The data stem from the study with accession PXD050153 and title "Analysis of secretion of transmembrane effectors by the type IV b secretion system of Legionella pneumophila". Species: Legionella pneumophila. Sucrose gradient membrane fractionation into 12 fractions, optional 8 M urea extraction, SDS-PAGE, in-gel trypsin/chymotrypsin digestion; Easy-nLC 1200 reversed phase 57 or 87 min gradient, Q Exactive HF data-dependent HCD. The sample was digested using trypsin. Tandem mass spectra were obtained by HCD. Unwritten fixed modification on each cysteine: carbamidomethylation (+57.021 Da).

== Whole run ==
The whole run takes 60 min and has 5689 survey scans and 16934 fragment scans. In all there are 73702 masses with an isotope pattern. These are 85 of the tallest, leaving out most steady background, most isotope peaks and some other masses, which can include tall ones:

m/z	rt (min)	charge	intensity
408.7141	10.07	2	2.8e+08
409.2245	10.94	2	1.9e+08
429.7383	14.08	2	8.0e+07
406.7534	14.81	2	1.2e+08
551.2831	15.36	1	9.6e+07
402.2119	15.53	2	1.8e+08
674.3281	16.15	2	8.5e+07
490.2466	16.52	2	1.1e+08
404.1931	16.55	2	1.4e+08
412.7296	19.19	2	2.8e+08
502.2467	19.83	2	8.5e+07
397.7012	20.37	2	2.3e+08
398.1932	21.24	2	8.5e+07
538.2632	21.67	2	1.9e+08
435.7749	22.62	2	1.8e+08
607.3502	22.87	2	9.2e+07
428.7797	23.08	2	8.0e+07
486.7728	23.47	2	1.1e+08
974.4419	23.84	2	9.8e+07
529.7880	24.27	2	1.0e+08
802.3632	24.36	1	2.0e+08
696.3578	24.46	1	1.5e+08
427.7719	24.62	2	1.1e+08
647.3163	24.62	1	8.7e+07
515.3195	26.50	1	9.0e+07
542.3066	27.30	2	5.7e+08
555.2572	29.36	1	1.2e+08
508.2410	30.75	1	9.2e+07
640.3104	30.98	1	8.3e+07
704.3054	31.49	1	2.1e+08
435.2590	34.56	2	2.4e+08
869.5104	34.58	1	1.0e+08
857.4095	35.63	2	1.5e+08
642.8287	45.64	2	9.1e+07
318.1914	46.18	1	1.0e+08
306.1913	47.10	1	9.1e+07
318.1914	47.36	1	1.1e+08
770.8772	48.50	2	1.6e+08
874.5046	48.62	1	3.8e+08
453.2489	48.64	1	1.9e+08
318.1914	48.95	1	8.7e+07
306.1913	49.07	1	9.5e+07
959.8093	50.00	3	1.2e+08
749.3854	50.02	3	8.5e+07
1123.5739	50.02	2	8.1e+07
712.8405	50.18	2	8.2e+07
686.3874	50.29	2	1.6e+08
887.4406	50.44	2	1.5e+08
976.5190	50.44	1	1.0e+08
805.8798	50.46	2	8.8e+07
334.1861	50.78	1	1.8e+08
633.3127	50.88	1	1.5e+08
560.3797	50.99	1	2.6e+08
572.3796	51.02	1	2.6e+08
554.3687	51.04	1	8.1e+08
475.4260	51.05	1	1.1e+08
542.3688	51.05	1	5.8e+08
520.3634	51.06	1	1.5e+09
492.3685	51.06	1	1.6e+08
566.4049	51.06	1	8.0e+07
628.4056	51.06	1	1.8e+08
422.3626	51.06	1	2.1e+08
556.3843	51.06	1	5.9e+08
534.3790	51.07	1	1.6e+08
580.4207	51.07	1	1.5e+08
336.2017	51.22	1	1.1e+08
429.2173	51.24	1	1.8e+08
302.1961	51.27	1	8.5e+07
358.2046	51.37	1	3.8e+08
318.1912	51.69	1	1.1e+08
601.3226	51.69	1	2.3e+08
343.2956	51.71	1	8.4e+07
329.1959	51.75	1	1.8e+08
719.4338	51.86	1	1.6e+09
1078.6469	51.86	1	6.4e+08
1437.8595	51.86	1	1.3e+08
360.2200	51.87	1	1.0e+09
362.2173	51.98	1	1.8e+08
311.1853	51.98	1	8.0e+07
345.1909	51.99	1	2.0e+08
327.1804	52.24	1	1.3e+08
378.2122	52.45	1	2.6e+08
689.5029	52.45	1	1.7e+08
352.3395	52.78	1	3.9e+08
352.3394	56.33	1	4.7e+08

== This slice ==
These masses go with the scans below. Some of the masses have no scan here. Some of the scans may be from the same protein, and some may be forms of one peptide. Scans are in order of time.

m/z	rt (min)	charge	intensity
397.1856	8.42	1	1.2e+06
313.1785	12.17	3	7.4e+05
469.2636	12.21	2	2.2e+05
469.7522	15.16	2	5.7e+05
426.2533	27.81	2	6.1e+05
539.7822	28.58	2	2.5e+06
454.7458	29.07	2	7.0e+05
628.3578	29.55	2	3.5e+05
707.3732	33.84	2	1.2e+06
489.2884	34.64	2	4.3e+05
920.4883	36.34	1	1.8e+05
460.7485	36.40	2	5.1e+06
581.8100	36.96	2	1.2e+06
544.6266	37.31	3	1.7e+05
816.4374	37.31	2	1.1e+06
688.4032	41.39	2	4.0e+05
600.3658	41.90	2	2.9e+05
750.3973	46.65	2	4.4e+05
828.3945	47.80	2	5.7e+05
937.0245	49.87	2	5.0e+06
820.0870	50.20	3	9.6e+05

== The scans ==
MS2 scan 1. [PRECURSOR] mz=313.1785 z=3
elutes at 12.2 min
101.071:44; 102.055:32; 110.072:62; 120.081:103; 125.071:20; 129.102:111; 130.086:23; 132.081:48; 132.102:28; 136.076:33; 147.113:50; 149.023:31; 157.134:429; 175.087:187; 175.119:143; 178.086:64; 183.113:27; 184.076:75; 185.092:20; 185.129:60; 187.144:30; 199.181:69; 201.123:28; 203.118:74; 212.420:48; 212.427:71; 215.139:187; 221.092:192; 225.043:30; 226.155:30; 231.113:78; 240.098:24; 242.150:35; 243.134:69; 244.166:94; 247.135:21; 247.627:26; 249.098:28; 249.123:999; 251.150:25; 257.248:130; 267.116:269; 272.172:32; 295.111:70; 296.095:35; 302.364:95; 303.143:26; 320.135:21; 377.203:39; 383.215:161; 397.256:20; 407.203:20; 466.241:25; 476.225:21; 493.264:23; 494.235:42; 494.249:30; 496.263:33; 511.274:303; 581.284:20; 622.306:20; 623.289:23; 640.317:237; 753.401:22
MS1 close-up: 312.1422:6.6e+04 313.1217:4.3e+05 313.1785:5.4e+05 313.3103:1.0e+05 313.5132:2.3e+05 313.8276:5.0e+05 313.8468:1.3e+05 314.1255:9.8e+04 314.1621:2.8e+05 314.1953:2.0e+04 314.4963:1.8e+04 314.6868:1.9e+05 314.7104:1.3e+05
Hits:
* ALLEQAHR, confident, 99%
Source protein: Endolytic murein transglycosylase (yceG, A0A378K454)
Interpreted peaks: 175.119 = y1, 383.215 = y3, 511.274 = y4, 640.317 = y5, 753.401 = y6, 377.203 = y6^2+, 185.129 = b2, 493.264 = y4-18, 494.249 = y4-17, 247.627 = y4-17^2+, 622.306 = y5-18, 623.289 = y5-17, 157.134 = a2, 101.071 = imm(Q), 102.055 = imm(E), 110.072 = imm(H)

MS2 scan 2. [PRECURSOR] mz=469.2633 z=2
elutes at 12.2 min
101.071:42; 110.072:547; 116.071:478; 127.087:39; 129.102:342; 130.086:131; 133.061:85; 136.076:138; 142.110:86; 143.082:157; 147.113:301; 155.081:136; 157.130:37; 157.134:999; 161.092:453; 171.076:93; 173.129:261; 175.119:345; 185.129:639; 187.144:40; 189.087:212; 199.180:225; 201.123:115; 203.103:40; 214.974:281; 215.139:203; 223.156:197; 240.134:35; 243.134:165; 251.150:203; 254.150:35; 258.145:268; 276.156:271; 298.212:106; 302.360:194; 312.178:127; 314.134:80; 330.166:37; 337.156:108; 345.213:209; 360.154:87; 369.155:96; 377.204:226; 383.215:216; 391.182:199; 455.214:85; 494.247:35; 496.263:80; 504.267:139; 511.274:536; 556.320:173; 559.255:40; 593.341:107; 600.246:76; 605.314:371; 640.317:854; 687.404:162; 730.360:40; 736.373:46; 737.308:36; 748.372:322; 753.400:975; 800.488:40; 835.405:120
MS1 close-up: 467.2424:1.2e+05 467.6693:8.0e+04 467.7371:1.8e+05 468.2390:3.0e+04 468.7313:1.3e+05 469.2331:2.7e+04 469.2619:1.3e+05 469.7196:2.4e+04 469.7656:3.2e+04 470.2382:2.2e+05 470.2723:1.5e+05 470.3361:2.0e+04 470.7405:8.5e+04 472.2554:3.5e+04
Same neutral mass as scan 1, in a different charge state and at about the same time. Shared peaks include that scan's b2, y1, y3, y4, y5, y6 and y6^2+.
Hits:
* ALLEQAHR, confident, 99%
Source protein: Endolytic murein transglycosylase (yceG, A0A378K454)
Interpreted peaks: 175.119 = y1, 312.178 = y2, 383.215 = y3, 511.274 = y4, 640.317 = y5, 753.400 = y6, 377.204 = y6^2+, 185.129 = b2, 298.212 = b3, 494.247 = y4-17, 736.373 = y6-17, 157.134 = a2, 215.139 = int. LE-28, 243.134 = int. LE, 101.071 = imm(Q), 110.072 = imm(H)

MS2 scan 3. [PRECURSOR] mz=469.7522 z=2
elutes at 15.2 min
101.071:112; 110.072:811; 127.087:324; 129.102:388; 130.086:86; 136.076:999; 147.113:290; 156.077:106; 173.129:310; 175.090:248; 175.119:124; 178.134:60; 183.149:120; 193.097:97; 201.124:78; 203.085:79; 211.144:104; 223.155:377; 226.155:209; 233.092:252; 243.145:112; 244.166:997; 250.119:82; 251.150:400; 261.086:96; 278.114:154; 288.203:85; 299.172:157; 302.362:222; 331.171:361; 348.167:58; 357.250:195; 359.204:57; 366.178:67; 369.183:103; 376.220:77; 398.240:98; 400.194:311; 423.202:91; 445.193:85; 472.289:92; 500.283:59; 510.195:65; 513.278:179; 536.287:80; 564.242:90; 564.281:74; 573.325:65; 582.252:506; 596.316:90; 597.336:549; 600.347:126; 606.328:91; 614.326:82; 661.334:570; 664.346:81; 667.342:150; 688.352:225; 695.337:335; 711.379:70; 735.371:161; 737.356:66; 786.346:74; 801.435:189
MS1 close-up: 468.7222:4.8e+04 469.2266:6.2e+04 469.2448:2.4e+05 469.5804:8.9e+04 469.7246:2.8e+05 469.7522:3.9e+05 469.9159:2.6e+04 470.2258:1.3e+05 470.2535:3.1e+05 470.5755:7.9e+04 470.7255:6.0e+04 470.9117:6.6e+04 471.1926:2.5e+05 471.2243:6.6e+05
Hits:
* HLDTDLPK, confident, 99%
Source protein: Cytochrome c oxidase assembly protein CtaG (C3928_15330, A0A2S6ELT0)
Interpreted peaks: 147.113 = y1, 244.166 = y2, 357.250 = y3, 573.325 = y5, 688.352 = y6, 801.435 = y7, 251.150 = b2, 366.178 = b3, 582.252 = b5, 695.337 = b6, 129.102 = y1-18, 130.086 = y1-17, 226.155 = y2-18, 564.242 = b5-18, 223.155 = a2, 667.342 = a6, 445.193 = int. LDTD, 110.072 = imm(H)

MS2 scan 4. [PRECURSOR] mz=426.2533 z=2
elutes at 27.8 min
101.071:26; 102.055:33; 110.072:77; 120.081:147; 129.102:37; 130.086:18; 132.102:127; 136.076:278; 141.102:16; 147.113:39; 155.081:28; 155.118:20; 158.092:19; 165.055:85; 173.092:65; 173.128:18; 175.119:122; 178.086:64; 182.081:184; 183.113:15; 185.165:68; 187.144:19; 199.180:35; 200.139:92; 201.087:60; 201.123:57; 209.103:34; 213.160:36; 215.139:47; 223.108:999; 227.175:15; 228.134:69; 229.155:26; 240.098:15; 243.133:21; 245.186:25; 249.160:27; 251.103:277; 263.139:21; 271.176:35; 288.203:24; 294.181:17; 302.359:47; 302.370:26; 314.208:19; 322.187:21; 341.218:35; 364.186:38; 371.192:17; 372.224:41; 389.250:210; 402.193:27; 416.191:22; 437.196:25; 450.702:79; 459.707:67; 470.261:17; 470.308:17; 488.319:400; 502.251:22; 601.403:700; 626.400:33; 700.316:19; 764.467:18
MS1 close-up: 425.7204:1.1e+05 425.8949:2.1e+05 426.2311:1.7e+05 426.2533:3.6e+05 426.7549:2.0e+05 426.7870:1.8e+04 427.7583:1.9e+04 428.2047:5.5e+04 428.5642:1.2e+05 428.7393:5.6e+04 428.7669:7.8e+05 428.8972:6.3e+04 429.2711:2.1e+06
Hits:
* SYLVTLR, confident, 99%
Source protein: Mercuric reductase (JBJ86_03060, A0AAN5T0P2)
Interpreted peaks: 175.119 = y1, 288.203 = y2, 389.250 = y3, 488.319 = y4, 601.403 = y5, 764.467 = y6, 251.103 = b2, 364.186 = b3, 158.092 = y1-17, 271.176 = y2-17, 372.224 = y3-17, 470.308 = y4-18, 223.108 = a2, 173.128 = int. VT-28, 183.113 = int. VT-18, 185.165 = int. LV-28, 187.144 = int. TL-28, 201.123 = int. VT, 213.160 = int. LV, 215.139 = int. TL, 314.208 = int. LVT, 136.076 = imm(Y)

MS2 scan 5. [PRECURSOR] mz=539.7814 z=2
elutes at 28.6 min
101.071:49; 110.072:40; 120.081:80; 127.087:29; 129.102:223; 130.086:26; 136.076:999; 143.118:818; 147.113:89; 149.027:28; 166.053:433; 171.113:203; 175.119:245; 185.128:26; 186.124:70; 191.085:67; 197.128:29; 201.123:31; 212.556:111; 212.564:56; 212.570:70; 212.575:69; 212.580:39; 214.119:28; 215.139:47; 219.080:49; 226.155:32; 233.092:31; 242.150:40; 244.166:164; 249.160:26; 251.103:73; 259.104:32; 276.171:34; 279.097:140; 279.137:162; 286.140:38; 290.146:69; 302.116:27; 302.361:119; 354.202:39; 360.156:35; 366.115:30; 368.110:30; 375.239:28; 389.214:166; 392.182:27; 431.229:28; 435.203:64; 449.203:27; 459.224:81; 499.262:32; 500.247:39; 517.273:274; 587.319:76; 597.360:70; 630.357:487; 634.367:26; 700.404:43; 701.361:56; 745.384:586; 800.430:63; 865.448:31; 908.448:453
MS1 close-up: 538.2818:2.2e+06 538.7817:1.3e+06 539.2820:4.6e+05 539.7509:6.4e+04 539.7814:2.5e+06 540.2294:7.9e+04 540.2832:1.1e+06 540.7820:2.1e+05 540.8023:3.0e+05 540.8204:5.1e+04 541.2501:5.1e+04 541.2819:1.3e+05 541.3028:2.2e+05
Hits:
* GLYDLQVDR, confident, 99%
Source protein: cytochrome-c oxidase (C3928_15325, A0A2S6EUJ7)
Interpreted peaks: 175.119 = y1, 290.146 = y2, 389.214 = y3, 517.273 = y4, 630.357 = y5, 745.384 = y6, 908.448 = y7, 171.113 = b2, 449.203 = b4, 499.262 = y4-18, 500.247 = y4-17, 143.118 = a2, 242.150 = int. LQ, 251.103 = int. YD-28, 279.097 = int. YD, 392.182 = int. LYD, 101.071 = imm(Q), 136.076 = imm(Y)

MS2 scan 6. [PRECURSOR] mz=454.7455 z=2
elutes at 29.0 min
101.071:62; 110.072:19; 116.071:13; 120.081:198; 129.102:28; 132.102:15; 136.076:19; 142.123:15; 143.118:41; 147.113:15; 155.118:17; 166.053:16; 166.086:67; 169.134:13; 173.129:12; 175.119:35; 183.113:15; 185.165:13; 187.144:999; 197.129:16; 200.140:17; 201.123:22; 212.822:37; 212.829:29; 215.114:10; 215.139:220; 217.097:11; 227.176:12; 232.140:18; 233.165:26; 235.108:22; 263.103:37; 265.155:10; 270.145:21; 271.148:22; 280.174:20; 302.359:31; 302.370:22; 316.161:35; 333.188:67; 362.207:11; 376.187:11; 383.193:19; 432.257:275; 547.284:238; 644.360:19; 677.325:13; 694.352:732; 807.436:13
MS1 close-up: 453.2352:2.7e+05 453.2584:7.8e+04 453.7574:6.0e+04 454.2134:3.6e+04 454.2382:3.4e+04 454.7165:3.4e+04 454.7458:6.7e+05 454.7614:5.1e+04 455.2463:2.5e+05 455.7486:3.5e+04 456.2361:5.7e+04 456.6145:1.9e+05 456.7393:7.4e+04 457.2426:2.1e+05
Hits:
* TLFDVTGR, confident, 99%
Source protein: Cytochrome c oxidase assembly protein CtaG (C3928_15330, A0A2S6ELT0)
Interpreted peaks: 175.119 = y1, 232.140 = y2, 333.188 = y3, 432.257 = y4, 547.284 = y5, 694.352 = y6, 807.436 = y7, 215.139 = b2, 362.207 = b3, 215.114 = y2-17, 316.161 = y3-17, 677.325 = y6-17, 197.129 = b2-18, 187.144 = a2, 173.129 = int. VT-28, 183.113 = int. VT-18, 201.123 = int. VT, 235.108 = int. FD-28, 263.103 = int. FD, 376.187 = int. LFD, 120.081 = imm(F)

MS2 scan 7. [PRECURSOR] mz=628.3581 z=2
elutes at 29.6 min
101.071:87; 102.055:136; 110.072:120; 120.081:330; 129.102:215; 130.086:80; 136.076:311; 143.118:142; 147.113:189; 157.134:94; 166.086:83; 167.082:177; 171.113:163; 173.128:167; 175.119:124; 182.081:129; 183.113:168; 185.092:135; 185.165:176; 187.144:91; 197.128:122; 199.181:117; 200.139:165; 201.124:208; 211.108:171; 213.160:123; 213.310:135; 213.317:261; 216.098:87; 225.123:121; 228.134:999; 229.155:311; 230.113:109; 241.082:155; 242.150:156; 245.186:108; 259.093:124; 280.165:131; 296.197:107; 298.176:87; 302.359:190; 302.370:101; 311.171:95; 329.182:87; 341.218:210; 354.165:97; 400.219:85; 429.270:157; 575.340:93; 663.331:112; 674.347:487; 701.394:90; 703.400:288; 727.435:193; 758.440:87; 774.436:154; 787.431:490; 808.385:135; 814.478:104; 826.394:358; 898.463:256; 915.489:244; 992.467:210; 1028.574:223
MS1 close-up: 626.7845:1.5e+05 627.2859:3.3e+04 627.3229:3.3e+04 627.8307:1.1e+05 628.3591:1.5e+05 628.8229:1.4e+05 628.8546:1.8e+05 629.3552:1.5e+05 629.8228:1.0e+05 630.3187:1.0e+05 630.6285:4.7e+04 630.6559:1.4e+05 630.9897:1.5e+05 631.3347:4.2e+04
Hits:
* LNIQLGNNLEK, confident, 99%
Source protein: Aspartyl/glutamyl-tRNA(Asn/Gln) amidotransferase subunit B (gatB, Q5ZUQ6)
Interpreted peaks: 147.113 = y1, 674.347 = y6, 787.431 = y7, 915.489 = y8, 1028.574 = y9, 228.134 = b2, 341.218 = b3, 129.102 = y1-18, 130.086 = y1-17, 898.463 = y8-17, 211.108 = b2-17, 200.139 = a2, 101.071 = imm(Q), 102.055 = imm(E)

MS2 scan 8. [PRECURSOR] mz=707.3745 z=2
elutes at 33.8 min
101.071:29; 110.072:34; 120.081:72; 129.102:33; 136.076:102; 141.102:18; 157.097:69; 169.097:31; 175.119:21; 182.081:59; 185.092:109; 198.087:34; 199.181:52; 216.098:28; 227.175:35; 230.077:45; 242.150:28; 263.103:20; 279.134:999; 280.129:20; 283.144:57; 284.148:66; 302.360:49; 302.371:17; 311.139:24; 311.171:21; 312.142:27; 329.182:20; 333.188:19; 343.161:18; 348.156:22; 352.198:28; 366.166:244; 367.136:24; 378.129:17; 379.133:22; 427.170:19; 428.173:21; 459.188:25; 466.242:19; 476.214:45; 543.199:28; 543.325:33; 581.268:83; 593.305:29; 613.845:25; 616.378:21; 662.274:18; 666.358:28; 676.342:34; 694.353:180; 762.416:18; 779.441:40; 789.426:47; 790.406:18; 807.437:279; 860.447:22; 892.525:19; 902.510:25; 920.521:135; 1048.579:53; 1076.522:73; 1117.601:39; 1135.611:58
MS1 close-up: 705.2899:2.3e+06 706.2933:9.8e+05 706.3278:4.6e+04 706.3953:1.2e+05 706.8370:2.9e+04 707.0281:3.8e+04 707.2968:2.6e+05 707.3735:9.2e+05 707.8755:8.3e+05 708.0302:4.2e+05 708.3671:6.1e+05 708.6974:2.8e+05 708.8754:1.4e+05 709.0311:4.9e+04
Hits:
* LTHNDLLIQSPY, confident, 99%
Source protein: Endolytic murein transglycosylase (yceG, A0A378K454)
Interpreted peaks: 182.081 = y1, 279.134 = y2, 366.166 = y3, 352.198 = b3, 466.242 = b4, 581.268 = b5, 694.353 = b6, 807.437 = b7, 920.521 = b8, 1048.579 = b9, 1135.611 = b10, 348.156 = y3-18, 476.214 = y4-18, 676.342 = b6-18, 789.426 = b7-18, 790.406 = b7-17, 902.510 = b8-18, 1117.601 = b10-18, 666.358 = a6, 779.441 = a7, 892.525 = a8, 157.097 = int. SP-28, 185.092 = int. SP, 198.087 = int. QS-18, 199.181 = int. LL-28, 216.098 = int. QS, 227.175 = int. LL, 230.077 = int. ND, 242.150 = int. IQ, 311.171 = int. IQS-18, 329.182 = int. IQS, 343.161 = int. NDL, 367.136 = int. HND, 101.071 = imm(Q), 110.072 = imm(H), 136.076 = imm(Y)

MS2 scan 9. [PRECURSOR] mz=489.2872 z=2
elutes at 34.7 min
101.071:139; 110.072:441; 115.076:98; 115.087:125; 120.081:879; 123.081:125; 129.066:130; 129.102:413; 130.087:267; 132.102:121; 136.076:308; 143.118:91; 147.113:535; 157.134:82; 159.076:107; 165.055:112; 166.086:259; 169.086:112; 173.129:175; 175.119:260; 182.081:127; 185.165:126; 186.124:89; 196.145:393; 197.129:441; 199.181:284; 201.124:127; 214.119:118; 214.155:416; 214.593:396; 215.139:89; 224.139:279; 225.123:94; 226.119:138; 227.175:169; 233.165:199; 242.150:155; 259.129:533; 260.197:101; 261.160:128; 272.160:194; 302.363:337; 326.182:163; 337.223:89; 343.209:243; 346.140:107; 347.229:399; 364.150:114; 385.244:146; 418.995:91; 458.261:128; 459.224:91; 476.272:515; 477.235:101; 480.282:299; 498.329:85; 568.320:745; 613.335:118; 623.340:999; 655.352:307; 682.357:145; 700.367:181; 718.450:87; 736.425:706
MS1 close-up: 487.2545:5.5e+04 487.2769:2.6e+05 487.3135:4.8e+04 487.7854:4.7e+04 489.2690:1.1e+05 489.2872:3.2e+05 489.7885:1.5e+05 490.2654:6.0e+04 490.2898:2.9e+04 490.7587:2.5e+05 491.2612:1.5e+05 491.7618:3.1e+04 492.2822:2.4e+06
Hits:
* QLLFESIK, confident, 99%
Source protein: DUF945 domain-containing protein (JBJ86_06030, A0AAN5PGD9)
Interpreted peaks: 147.113 = y1, 260.197 = y2, 347.229 = y3, 476.272 = y4, 623.340 = y5, 736.425 = y6, 242.150 = b2, 129.102 = y1-18, 130.087 = y1-17, 458.261 = y4-18, 224.139 = b2-18, 225.123 = b2-17, 337.223 = b3-18, 613.335 = b5-18, 700.367 = b6-18, 101.071 = a1, 214.155 = a2, 480.282 = precursor-18^2+, 173.129 = int. SI-28, 199.181 = int. LL-28, 201.124 = int. SI, 227.175 = int. LL, 233.165 = int. LF-28, 261.160 = int. LF, 346.140 = int. FES-18, 364.150 = int. FES, 477.235 = int. LFES, 120.081 = imm(F)

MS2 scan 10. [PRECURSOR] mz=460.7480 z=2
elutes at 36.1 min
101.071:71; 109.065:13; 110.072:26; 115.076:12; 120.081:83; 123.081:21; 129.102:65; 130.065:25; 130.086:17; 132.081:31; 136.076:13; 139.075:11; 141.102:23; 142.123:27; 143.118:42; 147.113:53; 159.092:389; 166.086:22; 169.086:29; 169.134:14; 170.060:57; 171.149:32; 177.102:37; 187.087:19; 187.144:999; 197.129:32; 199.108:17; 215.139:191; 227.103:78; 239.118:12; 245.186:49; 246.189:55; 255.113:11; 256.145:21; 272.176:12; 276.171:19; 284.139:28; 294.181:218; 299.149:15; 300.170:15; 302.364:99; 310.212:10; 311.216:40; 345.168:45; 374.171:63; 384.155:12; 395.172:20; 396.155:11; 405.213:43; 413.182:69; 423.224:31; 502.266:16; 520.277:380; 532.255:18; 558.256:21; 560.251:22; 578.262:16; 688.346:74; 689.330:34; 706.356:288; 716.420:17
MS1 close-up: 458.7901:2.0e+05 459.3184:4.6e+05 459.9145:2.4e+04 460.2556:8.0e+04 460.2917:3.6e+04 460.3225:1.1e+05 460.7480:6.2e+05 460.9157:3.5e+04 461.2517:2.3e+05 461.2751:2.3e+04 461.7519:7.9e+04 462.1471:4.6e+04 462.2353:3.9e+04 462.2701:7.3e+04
Hits:
* TLWPEFK, confident, 99%
Source protein: cytochrome-c oxidase (C3928_15325, A0A2S6EUJ7)
Interpreted peaks: 147.113 = y1, 294.181 = y2, 423.224 = y3, 520.277 = y4, 706.356 = y5, 215.139 = b2, 129.102 = y1-18, 130.086 = y1-17, 276.171 = y2-18, 405.213 = y3-18, 502.266 = y4-18, 688.346 = y5-18, 689.330 = y5-17, 345.168 = y5-17^2+, 197.129 = b2-18, 187.144 = a2, 199.108 = int. PE-28, 227.103 = int. PE, 256.145 = int. WP-28, 272.176 = int. LW-28, 284.139 = int. WP, 300.170 = int. LW, 374.171 = int. PEF, 395.172 = int. WPE-18, 413.182 = int. WPE, 560.251 = int. WPEF, 120.081 = imm(F), 159.092 = imm(W)

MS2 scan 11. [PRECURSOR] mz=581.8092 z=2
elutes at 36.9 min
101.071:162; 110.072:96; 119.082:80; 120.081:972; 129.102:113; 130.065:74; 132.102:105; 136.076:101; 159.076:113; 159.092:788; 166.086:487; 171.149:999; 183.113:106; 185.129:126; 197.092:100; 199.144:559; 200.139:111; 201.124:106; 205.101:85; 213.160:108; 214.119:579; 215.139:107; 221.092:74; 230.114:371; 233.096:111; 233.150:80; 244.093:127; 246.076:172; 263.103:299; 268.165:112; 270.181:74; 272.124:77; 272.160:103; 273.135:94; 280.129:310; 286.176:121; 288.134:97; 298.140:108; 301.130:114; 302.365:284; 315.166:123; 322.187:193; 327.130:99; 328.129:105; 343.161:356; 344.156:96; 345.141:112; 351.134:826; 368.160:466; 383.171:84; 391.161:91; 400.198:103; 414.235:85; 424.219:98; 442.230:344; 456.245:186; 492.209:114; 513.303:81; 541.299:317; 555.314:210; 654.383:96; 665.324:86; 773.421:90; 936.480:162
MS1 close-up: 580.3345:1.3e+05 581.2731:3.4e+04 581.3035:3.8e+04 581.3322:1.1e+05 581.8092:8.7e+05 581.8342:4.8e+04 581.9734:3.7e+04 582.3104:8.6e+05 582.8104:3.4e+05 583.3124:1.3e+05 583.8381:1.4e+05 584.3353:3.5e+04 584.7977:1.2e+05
Hits:
* VVAGDVITQNF, confident, 99%
Source protein: Endolytic murein transglycosylase (yceG, A0A378K454)
Interpreted peaks: 166.086 = y1, 280.129 = y2, 199.144 = b2, 270.181 = b3, 442.230 = b5, 541.299 = b6, 654.383 = b7, 263.103 = y2-17, 391.161 = y3-17, 492.209 = y4-17, 424.219 = b5-18, 171.149 = a2, 414.235 = a5, 513.303 = a6, 244.093 = int. AGD, 272.124 = int. GDV, 343.161 = int. VAGD, 344.156 = int. TQN, 101.071 = imm(Q), 120.081 = imm(F)

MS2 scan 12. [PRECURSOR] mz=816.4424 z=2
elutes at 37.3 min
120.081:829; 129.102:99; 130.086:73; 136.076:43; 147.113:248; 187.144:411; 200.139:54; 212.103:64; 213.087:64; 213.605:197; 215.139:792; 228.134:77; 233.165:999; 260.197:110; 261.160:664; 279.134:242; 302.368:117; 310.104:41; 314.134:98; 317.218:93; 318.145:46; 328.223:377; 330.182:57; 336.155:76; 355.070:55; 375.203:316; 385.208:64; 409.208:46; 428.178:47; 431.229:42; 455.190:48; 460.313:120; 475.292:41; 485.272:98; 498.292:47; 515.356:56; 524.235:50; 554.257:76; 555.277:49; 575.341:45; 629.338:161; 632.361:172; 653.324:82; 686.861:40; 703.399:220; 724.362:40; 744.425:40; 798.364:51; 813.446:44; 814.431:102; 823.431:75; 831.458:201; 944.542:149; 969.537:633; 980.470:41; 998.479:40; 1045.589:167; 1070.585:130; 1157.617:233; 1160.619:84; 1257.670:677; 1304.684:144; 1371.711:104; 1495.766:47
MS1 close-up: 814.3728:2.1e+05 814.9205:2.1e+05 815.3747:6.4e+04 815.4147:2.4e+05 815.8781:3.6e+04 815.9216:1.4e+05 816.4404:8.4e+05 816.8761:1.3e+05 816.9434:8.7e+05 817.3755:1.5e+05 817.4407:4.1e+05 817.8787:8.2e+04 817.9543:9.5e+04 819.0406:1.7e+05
Hits:
* FLNPDTLQAGDSIIK, fairly confident, 90%
Source protein: Mercuric reductase (JBJ86_03060, A0AAN5T0P2)
Interpreted peaks: 147.113 = y1, 260.197 = y2, 460.313 = y4, 575.341 = y5, 632.361 = y6, 703.399 = y7, 831.458 = y8, 944.542 = y9, 1045.589 = y10, 1160.619 = y11, 1257.670 = y12, 629.338 = y12^2+, 1371.711 = y13, 261.160 = b2, 375.203 = b3, 129.102 = y1-18, 130.086 = y1-17, 813.446 = y8-18, 814.431 = y8-17, 233.165 = a2, 200.139 = int. LN-28, 212.103 = int. NP, 213.087 = int. PD, 228.134 = int. LN, 314.134 = int. PDT, 428.178 = int. NPDT, 555.277 = int. PDTLQ, 120.081 = imm(F)
Further peaks fit a co-eluting peptide: TLLFSTPQNDVVAVK, 2+, precursor 816.45. Ions: 215.139 = b2, 317.218 = y3, 328.223 = b3, 475.292 = b4, 515.356 = y5, 744.425 = y7, 969.537 = y9, 1070.585 = y10, 1157.617 = y11, 1304.684 = y12

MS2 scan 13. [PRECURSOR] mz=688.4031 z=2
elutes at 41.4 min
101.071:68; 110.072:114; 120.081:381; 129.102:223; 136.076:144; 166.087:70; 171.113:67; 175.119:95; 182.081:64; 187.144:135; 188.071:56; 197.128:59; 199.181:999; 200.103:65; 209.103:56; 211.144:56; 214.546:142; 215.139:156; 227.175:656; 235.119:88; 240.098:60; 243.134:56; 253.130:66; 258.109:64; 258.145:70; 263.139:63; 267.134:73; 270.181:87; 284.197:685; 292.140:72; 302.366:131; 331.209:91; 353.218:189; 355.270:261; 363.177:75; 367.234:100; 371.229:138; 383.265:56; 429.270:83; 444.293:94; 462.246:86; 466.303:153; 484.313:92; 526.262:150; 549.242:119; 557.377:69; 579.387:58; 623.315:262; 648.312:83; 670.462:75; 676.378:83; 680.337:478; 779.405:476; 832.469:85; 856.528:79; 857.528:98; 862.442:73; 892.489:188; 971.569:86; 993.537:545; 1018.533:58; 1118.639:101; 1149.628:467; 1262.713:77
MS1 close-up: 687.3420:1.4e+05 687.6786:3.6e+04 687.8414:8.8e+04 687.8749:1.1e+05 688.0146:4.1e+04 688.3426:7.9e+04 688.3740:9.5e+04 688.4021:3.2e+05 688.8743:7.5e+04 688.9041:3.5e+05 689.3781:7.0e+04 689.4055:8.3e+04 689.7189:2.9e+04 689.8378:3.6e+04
Hits:
* ILGVTIVGPHAGEL, confident, 99%
Source protein: Mercuric reductase (JBJ86_03060, A0AAN5T0P2)
Interpreted peaks: 526.262 = y5, 623.315 = y6, 680.337 = y7, 779.405 = y8, 892.489 = y9, 993.537 = y10, 1149.628 = y12, 1262.713 = y13, 227.175 = b2, 284.197 = b3, 383.265 = b4, 484.313 = b5, 243.134 = y2-18, 466.303 = b5-18, 579.387 = b6-18, 199.181 = a2, 355.270 = a4, 171.113 = int. LG, 187.144 = int. TI-28, 197.128 = int. TI-18, 209.103 = int. HA, 215.139 = int. TI, 235.119 = int. PH, 240.098 = int. AGE-18, 258.109 = int. AGE, 258.145 = int. GVT, 270.181 = int. LGV, 292.140 = int. GPH, 363.177 = int. GPHA, 367.234 = int. IVGP, 371.229 = int. LGVT, 110.072 = imm(H)

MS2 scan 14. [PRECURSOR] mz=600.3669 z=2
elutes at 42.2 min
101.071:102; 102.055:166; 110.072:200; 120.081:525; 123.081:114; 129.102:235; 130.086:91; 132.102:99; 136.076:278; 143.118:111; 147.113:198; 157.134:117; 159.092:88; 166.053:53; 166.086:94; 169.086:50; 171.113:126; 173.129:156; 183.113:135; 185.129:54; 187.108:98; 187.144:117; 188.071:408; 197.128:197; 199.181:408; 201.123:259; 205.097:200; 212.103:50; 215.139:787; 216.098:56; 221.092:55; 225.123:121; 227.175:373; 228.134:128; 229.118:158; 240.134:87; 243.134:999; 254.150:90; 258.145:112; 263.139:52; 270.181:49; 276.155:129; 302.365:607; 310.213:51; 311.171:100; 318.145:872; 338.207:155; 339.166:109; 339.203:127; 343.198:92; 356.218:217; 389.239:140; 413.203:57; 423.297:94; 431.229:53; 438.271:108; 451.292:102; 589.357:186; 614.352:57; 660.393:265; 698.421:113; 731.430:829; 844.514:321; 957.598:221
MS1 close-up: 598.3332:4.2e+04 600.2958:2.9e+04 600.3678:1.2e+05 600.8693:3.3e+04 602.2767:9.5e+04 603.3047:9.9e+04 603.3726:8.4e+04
Hits:
* ELLIAASIIEK, confident, 99%
Source protein: Endolytic murein transglycosylase (yceG, A0A378K454)
Interpreted peaks: 147.113 = y1, 276.155 = y2, 389.239 = y3, 589.357 = y5, 660.393 = y6, 731.430 = y7, 844.514 = y8, 957.598 = y9, 243.134 = b2, 356.218 = b3, 129.102 = y1-18, 130.086 = y1-17, 258.145 = y2-18, 225.123 = b2-18, 338.207 = b3-18, 451.292 = b4-18, 102.055 = a1, 215.139 = a2, 157.134 = int. IA-28, 173.129 = int. SI-28, 183.113 = int. SI-18, 185.129 = int. IA, 199.181 = int. LL-28, 201.123 = int. SI, 227.175 = int. LL, 343.198 = int. IAAS

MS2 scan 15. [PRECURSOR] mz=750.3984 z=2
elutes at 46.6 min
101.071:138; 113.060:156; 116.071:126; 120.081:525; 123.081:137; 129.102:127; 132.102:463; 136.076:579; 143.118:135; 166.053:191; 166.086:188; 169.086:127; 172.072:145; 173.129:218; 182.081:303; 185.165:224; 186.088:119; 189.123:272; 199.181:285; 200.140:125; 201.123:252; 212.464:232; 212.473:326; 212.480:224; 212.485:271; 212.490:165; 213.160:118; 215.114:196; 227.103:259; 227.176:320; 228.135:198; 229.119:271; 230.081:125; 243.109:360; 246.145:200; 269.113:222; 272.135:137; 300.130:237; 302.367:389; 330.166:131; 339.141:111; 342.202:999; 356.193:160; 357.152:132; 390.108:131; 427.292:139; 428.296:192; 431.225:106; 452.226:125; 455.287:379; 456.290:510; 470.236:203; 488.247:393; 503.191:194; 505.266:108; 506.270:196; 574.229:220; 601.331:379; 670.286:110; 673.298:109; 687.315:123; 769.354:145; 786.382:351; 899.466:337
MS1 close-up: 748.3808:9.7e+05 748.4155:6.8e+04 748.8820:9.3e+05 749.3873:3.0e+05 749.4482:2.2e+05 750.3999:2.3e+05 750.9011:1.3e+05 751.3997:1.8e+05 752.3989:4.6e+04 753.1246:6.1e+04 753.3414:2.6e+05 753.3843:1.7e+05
Hits:
* VINCDLAIIGGGAGGL, confident, 98%
Source protein: Mercuric reductase (JBJ86_03060, A0AAN5T0P2)
Interpreted peaks: 132.102 = y1, 189.123 = y2, 246.145 = y3, 431.225 = y6, 488.247 = y7, 601.331 = y8, 213.160 = b2, 786.382 = b7, 899.466 = b8, 228.135 = y3-18, 769.354 = b7-17, 185.165 = a2

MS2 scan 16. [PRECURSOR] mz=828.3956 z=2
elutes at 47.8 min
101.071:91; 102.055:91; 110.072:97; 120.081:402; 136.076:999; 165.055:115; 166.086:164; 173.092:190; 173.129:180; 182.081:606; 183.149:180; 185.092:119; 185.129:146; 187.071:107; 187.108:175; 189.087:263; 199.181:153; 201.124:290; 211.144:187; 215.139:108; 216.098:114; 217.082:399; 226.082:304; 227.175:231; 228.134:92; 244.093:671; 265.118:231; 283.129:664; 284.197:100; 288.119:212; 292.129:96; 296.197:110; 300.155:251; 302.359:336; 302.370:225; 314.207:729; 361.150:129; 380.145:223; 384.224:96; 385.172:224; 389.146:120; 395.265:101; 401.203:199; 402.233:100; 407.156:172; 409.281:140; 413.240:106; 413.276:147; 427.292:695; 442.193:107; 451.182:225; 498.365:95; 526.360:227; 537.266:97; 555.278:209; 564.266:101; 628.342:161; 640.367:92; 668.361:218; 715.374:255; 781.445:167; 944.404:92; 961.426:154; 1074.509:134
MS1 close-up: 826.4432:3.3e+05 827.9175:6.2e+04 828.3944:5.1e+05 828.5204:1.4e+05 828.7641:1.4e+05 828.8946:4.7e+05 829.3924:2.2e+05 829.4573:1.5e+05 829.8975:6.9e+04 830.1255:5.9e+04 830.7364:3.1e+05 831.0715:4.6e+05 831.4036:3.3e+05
Hits:
* ENYPSAEGLLLADTY, fairly confident, 90%
Source protein: Endolytic murein transglycosylase (yceG, A0A378K454)
Interpreted peaks: 182.081 = y1, 283.129 = y2, 244.093 = b2, 407.156 = b3, 961.426 = b9, 1074.509 = b10, 265.118 = y2-18, 380.145 = y3-18, 451.182 = y4-18, 564.266 = y5-18, 226.082 = b2-18, 389.146 = b3-18, 944.404 = b9-17, 102.055 = a1, 216.098 = a2, 284.197 = int. GLL, 288.119 = int. SAE, 300.155 = int. EGL, 385.172 = int. PSAE, 401.203 = int. LADT, 413.240 = int. EGLL, 442.193 = int. PSAEG, 555.278 = int. PSAEGL, 136.076 = imm(Y)

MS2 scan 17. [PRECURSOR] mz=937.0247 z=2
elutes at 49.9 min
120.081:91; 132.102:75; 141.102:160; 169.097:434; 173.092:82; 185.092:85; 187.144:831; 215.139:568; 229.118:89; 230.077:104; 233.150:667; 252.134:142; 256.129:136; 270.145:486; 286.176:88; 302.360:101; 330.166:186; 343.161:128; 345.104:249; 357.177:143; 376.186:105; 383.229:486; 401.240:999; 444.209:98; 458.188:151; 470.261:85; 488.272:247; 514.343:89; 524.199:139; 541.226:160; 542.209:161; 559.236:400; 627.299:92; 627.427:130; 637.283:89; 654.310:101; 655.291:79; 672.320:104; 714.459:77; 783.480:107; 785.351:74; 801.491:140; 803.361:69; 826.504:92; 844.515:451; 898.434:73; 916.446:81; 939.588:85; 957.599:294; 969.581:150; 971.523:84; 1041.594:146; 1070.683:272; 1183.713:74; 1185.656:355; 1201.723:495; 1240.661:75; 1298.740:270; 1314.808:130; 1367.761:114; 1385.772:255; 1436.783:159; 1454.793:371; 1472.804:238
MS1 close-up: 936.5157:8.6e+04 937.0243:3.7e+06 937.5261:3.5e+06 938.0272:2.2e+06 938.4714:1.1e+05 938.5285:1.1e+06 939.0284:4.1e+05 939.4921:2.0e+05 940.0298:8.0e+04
Hits: no peptide assigned

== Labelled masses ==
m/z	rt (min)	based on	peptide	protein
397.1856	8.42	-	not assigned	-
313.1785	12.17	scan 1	ALLEQAHR	yceG
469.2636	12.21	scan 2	ALLEQAHR	yceG
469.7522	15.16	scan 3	HLDTDLPK	Cytochrome c oxidase assembly protein CtaG (A0A2S6ELT0)
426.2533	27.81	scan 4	SYLVTLR	Mercuric reductase (A0AAN5T0P2)
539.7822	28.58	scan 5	GLYDLQVDR	cytochrome-c oxidase (A0A2S6EUJ7)
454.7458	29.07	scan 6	TLFDVTGR	Cytochrome c oxidase assembly protein CtaG (A0A2S6ELT0)
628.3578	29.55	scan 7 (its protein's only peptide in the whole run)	LNIQLGNNLEK	gatB (rests on one peptide)
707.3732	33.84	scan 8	LTHNDLLIQSPY	yceG
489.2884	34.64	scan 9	QLLFESIK	DUF945 domain-containing protein (A0AAN5PGD9)
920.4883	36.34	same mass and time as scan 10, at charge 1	TLWPEFK	cytochrome-c oxidase (A0A2S6EUJ7)
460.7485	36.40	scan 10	TLWPEFK	cytochrome-c oxidase (A0A2S6EUJ7)
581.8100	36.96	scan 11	VVAGDVITQNF	yceG
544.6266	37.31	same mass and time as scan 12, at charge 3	FLNPDTLQAGDSIIK	Mercuric reductase (A0AAN5T0P2)
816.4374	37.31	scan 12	FLNPDTLQAGDSIIK	Mercuric reductase (A0AAN5T0P2)
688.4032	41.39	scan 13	ILGVTIVGPHAGEL	Mercuric reductase (A0AAN5T0P2)
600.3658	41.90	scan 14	ELLIAASIIEK	yceG
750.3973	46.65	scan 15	VINCDLAIIGGGAGGL	Mercuric reductase (A0AAN5T0P2)
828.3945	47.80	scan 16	ENYPSAEGLLLADTY	yceG
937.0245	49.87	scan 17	not assigned	-
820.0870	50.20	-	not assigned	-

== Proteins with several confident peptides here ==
- Scans 1, 2, 8, 11, 14 and 16: 5 peptides of Endolytic murein transglycosylase (yceG, A0A378K454). These scans cover residues 106-116, 149-163, 173-180, 204-214 and 257-268 of its 332 residues.
- Scans 3 and 6: 2 peptides of Cytochrome c oxidase assembly protein CtaG (C3928_15330, A0A2S6ELT0). These scans cover residues 154-161 and 171-178 of its 181 residues.
- Scans 4, 12, 13 and 15: 4 peptides of Mercuric reductase (JBJ86_03060, A0AAN5T0P2). These scans cover residues 136-142, 244-259, 359-373 and 642-655 of its 714 residues.
- Scans 5 and 10: 2 peptides of cytochrome-c oxidase (C3928_15325, A0A2S6EUJ7). These scans cover residues 69-77 and 123-129 of its 289 residues.